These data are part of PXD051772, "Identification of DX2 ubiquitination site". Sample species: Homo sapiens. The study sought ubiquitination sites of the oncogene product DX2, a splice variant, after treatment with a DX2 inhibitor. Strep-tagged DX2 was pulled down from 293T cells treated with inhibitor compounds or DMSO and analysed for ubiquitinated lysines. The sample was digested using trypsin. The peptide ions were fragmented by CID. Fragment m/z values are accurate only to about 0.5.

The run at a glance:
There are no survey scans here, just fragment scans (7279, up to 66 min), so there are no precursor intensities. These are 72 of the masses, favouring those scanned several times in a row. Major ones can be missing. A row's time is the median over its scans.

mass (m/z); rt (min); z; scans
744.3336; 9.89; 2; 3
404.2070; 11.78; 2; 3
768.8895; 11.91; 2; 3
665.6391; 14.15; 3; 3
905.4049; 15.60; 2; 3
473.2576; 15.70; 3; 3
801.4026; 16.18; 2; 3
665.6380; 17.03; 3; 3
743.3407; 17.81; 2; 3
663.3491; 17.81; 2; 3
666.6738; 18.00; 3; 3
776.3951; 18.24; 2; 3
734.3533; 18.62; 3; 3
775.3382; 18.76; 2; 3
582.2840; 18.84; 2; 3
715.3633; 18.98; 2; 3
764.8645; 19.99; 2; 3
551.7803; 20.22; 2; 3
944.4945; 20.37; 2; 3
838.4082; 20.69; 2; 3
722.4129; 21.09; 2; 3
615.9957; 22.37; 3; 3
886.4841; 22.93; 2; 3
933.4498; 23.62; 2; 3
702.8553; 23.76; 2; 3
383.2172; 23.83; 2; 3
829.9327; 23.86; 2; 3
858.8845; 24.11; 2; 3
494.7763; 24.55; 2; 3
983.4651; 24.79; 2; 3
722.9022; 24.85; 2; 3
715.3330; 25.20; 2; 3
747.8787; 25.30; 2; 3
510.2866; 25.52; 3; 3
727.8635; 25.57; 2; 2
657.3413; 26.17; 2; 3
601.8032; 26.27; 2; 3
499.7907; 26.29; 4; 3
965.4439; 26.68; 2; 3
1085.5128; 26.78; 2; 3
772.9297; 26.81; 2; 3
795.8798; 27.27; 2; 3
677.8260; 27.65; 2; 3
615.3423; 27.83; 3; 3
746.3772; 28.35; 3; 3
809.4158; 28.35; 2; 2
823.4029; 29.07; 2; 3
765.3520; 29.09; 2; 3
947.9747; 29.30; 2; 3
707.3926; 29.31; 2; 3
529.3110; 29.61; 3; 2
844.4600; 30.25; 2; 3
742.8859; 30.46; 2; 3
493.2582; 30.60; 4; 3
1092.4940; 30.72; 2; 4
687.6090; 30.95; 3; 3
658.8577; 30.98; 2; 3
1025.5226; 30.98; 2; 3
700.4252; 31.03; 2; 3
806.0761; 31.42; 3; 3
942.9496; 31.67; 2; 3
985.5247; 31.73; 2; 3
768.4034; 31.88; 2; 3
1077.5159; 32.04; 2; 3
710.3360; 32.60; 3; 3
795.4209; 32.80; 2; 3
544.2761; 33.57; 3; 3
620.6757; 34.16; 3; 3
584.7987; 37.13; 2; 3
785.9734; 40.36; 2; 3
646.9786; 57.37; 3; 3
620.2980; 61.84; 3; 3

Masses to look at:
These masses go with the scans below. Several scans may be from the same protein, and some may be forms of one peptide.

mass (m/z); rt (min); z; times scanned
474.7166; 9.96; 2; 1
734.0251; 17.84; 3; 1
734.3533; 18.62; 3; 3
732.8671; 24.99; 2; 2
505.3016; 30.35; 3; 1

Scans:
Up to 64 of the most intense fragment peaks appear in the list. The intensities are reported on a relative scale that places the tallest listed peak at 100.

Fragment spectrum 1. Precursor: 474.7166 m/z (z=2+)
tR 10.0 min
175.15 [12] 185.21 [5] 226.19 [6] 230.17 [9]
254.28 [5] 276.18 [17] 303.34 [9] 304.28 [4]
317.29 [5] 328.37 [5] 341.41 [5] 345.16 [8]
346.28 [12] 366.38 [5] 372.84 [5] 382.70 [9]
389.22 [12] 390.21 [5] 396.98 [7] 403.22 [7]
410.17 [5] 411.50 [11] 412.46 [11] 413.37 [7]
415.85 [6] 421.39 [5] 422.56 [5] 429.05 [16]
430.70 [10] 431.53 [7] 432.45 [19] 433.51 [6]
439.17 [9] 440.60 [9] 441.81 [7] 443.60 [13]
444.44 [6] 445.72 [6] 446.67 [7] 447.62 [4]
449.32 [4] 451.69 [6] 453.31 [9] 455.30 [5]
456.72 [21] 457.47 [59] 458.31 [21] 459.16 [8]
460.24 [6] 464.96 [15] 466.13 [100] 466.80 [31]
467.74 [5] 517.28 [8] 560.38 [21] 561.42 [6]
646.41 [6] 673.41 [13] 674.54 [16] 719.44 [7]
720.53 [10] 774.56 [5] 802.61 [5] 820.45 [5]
Ion assignments: y1 +R at 175.15 | y2 +Q at 303.34 | y3 +E at 432.45 | y4 +Q at 560.38 | y5 +L at 673.41 | b2 +C(cam)D at 276.18 | b3 +L at 389.22 | b4 +Q at 517.28 | b5 +E at 646.41 | precursor-H2O²⁺ at 466.13 | y3+i at 433.51 | y4+i at 561.42
Proposed peptide: C(cam)DLQEQR
Assignment confidence: 0.95
Close rivals: -

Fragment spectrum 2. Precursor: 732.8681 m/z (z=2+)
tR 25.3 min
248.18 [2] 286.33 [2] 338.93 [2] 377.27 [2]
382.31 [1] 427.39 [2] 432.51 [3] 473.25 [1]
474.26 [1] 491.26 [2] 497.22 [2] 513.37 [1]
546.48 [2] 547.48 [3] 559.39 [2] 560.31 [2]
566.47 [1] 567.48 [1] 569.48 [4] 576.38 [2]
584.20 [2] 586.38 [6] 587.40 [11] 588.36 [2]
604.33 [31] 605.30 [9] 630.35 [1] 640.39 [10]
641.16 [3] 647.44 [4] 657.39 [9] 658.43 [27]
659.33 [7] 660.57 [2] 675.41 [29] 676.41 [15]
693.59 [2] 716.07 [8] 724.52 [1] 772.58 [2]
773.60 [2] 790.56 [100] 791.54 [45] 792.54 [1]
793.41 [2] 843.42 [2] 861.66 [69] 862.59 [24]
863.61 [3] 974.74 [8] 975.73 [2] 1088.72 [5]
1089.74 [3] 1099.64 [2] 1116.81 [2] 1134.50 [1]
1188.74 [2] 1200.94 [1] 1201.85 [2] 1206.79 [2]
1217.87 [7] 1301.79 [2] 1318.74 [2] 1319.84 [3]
Ion assignments: y4 at 432.51 | y5 +N at 546.48 | y7 +PF at 790.56 | y8 +A at 861.66 | y9 +L at 974.74 | y10 +N at 1088.72 | y11 +E at 1217.87 | b2 +SC(cam) at 248.18 | b3 +E at 377.27 | b4 +N at 491.26 | b5 +L at 604.33 | b6 +A at 675.41 | b12 at 1318.74 | b5-H2O at 586.38 | b5-NH3 at 587.40 | b6-H2O at 657.39 | b6-NH3 at 658.43 | b11-NH3 at 1188.74 | b12-NH3 at 1301.79 | a6 at 647.44 | b5-NH3+i at 588.36 | b5+i at 605.30 | b6-NH3+i at 659.33 | b6+i at 676.41 | y7+i at 791.54 | y8+i at 862.59 | y9+i at 975.73 | y10+i at 1089.74
Proposed peptide: SC(cam)ENLAPFNTALK
Assignment confidence: 0.90
Close rivals: -

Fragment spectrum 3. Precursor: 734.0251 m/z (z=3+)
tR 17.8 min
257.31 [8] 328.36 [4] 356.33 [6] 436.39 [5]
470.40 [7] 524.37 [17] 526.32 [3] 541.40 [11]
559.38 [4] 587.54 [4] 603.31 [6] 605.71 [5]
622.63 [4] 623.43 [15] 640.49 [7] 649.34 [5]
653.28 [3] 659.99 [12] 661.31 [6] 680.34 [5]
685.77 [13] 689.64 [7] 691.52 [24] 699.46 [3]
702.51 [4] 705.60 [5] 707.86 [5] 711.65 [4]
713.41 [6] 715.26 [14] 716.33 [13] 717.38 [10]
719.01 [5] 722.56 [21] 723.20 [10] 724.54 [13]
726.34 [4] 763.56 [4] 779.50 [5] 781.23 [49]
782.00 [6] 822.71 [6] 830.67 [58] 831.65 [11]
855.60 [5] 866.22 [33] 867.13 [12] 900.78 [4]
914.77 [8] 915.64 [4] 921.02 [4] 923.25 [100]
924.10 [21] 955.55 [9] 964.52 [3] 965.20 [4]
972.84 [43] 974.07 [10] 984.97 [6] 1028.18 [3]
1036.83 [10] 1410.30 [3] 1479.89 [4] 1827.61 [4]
Ion assignments: y12²⁺ at 659.99 | y14²⁺ +NQ at 781.23 | y15²⁺ +V at 830.67 | y16²⁺ +A at 866.22 | y17²⁺ +N at 923.25 | y18²⁺ +V at 972.84 | y19²⁺ +Q at 1036.83 | y19³⁺ at 691.52 | b3 +GAQ at 257.31 | b4 +V at 356.33 | b5 +N at 470.40 | b6 +A at 541.40 | b7 +V at 640.49 | y17-NH3²⁺ at 914.77 | b6-NH3 at 524.37 | b7-NH3 at 623.43 | a8 at 726.34
Proposed peptide: GAQVNAVNQNGC(cam)TPLHYAASK
Assignment confidence: 0.90
Close rivals: -

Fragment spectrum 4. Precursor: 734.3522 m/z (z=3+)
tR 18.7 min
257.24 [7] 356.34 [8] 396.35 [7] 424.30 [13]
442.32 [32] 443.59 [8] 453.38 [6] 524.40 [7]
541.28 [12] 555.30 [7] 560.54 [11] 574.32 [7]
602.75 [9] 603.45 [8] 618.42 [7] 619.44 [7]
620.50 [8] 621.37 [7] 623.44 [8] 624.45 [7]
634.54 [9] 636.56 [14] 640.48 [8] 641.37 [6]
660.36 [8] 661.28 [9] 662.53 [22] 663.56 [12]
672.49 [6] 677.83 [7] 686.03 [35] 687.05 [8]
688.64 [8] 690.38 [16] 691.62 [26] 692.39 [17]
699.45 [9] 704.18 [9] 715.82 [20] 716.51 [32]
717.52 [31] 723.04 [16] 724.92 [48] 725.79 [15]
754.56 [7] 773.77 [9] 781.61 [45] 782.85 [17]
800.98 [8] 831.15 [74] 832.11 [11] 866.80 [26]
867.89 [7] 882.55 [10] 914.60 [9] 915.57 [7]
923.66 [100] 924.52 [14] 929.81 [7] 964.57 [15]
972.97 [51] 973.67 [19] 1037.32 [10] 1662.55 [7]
Against scan 3, the neutral mass is about 0.98 Da heavier. The peaks in common include scan 3's b7, y12²⁺, y14²⁺, y15²⁺, y17²⁺, y18²⁺, y19²⁺ and y19³⁺.
Ion assignments: y10²⁺ at 574.32 | y11²⁺ +G at 602.75 | y12²⁺ +N(deam) at 660.36 | y14²⁺ +NQ at 781.61 | y15²⁺ +V at 831.15 | y16²⁺ +A at 866.80 | y17²⁺ +N at 923.66 | y18²⁺ +V at 972.97 | y19²⁺ +Q at 1037.32 | y19³⁺ at 691.62 | b3 +GAQ at 257.24 | b4 +V at 356.34 | b6 +NA at 541.28 | b7 +V at 640.48 | b9 +NQ at 882.55 | y17-H2O²⁺ at 914.60 | b7-NH3 at 623.44
Proposed peptide: GAQVNAVNQN(deam)GC(cam)TPLHYAASK
Assignment confidence: 0.98
Close rivals: -

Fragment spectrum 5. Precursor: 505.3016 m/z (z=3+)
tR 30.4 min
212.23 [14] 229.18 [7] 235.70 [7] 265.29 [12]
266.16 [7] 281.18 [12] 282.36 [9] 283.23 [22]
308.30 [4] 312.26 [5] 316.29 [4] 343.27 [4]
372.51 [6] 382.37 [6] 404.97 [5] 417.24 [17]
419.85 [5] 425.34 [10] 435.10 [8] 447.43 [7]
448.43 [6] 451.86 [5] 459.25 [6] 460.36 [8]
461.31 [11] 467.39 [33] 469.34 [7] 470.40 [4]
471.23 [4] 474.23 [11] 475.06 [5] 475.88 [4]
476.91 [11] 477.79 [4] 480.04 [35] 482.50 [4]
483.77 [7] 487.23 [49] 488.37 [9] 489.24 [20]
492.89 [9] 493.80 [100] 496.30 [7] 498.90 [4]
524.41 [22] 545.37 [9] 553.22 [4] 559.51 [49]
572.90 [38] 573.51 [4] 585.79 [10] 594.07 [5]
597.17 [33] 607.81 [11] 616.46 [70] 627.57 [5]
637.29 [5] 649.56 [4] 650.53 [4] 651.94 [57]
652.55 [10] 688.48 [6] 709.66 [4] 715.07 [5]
Ion assignments: y2 +HR at 312.26 | y3 +L at 425.34 | y4 +V at 524.41 | y10²⁺ at 572.90 | y11²⁺ +S at 616.46 | y12²⁺ +A at 651.94 | b2 +NP at 212.23 | b3 +A at 283.23 | b11²⁺ at 545.37 | b3-H2O at 265.29 | b5 or y13³⁺ at 467.39
Proposed peptide: NPASPPLSLLVLHR
Assignment confidence: 0.99
Close rivals: -

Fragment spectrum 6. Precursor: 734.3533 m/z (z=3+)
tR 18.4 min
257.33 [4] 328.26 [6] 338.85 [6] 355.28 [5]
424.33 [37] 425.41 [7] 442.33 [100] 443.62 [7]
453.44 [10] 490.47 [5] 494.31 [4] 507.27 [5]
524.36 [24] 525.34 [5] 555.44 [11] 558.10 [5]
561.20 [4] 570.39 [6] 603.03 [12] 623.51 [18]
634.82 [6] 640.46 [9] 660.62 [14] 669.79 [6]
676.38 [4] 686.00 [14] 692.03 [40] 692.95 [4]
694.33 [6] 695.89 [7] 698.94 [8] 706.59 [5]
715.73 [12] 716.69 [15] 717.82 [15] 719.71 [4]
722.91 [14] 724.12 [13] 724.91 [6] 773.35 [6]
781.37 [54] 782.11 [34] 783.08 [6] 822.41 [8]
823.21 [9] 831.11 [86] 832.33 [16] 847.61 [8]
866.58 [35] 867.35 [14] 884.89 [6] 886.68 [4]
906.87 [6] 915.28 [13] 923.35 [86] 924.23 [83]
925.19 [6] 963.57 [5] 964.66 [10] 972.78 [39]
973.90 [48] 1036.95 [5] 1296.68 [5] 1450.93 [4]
Same precursor as scan 4 and at about the same time. Shared peaks include scan 4's y12²⁺, y14²⁺, y15²⁺, y16²⁺, y17²⁺, y18²⁺, y19²⁺ and y19³⁺.
Ion assignments: y6 at 676.38 | y6²⁺ at 338.85 | y9²⁺ +TPL at 494.31 | y11²⁺ +GC(cam) at 603.03 | y12²⁺ +N(deam) at 660.62 | y14²⁺ +NQ at 781.37 | y15²⁺ +V at 831.11 | y16²⁺ +A at 866.58 | y17²⁺ +N at 923.35 | y18²⁺ +V at 972.78 | y19²⁺ +Q at 1036.95 | y19³⁺ at 692.03 | b7 at 640.46 | b6-NH3 at 524.36 | b10-H2O²⁺ at 490.47 | a4 at 328.26 | b6-NH3+i at 525.34
Proposed peptide: GAQVNAVNQN(deam)GC(cam)TPLHYAASK
Assignment confidence: 0.90
Close rivals: -

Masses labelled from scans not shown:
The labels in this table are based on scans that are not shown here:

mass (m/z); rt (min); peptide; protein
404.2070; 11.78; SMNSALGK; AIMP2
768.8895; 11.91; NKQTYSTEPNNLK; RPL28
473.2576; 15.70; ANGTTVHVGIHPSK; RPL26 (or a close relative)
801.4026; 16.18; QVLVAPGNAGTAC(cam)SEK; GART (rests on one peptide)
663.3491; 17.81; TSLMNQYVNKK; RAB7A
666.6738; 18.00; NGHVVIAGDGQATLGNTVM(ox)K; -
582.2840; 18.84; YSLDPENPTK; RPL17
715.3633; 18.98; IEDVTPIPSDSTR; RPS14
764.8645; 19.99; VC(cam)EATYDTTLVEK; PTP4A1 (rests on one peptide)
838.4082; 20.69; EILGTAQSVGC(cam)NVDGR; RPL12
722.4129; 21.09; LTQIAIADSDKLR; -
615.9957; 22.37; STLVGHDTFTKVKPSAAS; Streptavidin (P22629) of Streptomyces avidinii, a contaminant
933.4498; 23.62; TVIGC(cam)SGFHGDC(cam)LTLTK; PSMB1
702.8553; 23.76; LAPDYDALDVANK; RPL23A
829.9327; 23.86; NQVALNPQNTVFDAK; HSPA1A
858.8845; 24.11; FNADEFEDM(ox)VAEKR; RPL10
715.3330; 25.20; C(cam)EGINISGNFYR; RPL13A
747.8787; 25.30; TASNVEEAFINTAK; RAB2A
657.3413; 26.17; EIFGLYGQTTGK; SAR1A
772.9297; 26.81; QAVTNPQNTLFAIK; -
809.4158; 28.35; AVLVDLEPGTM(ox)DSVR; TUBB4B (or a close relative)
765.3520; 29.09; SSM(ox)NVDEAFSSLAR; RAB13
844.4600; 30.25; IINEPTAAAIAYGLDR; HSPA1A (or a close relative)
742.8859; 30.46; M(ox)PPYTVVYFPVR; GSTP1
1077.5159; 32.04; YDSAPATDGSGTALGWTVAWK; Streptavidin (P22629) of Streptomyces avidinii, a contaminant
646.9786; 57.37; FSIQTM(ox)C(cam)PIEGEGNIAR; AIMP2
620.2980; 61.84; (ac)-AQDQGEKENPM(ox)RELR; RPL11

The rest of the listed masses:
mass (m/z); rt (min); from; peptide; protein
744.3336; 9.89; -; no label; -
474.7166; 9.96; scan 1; C(cam)DLQEQR; NKIRAS2
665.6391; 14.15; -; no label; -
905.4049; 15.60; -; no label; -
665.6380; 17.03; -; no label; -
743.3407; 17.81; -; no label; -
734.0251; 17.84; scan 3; GAQVNAVNQNGC(cam)TPLHYAASK; PSMD10
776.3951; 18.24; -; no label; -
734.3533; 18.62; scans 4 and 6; GAQVNAVNQN(deam)GC(cam)TPLHYAASK; PSMD10
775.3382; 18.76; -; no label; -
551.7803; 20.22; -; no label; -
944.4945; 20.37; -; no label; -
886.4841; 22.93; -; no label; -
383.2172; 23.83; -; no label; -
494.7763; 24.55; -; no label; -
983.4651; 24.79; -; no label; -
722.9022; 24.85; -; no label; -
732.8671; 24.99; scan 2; SC(cam)ENLAPFNTALK; AIMP2
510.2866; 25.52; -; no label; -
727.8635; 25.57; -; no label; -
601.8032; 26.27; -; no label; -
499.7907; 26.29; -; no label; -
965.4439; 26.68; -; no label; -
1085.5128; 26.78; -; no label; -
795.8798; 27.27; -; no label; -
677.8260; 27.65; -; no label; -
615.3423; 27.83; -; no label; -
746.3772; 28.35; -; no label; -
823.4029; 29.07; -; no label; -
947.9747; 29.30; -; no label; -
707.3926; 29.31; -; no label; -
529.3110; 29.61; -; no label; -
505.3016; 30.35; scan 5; NPASPPLSLLVLHR; AIMP2
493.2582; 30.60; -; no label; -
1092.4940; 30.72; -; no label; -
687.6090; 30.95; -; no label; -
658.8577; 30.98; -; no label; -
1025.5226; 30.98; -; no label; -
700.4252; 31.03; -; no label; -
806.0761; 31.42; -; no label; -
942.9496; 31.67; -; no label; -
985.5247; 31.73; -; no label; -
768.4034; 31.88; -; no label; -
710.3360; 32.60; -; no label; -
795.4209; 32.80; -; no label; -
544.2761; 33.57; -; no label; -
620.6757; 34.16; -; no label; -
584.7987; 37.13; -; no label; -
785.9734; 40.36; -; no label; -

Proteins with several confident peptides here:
- Scans 2 and 5: 2 peptides of Aminoacyl tRNA synthase complex-interacting multifunctional protein 2 (AIMP2, Q13155). These scans cover residues 127-140 and 305-317 of its 320 residues.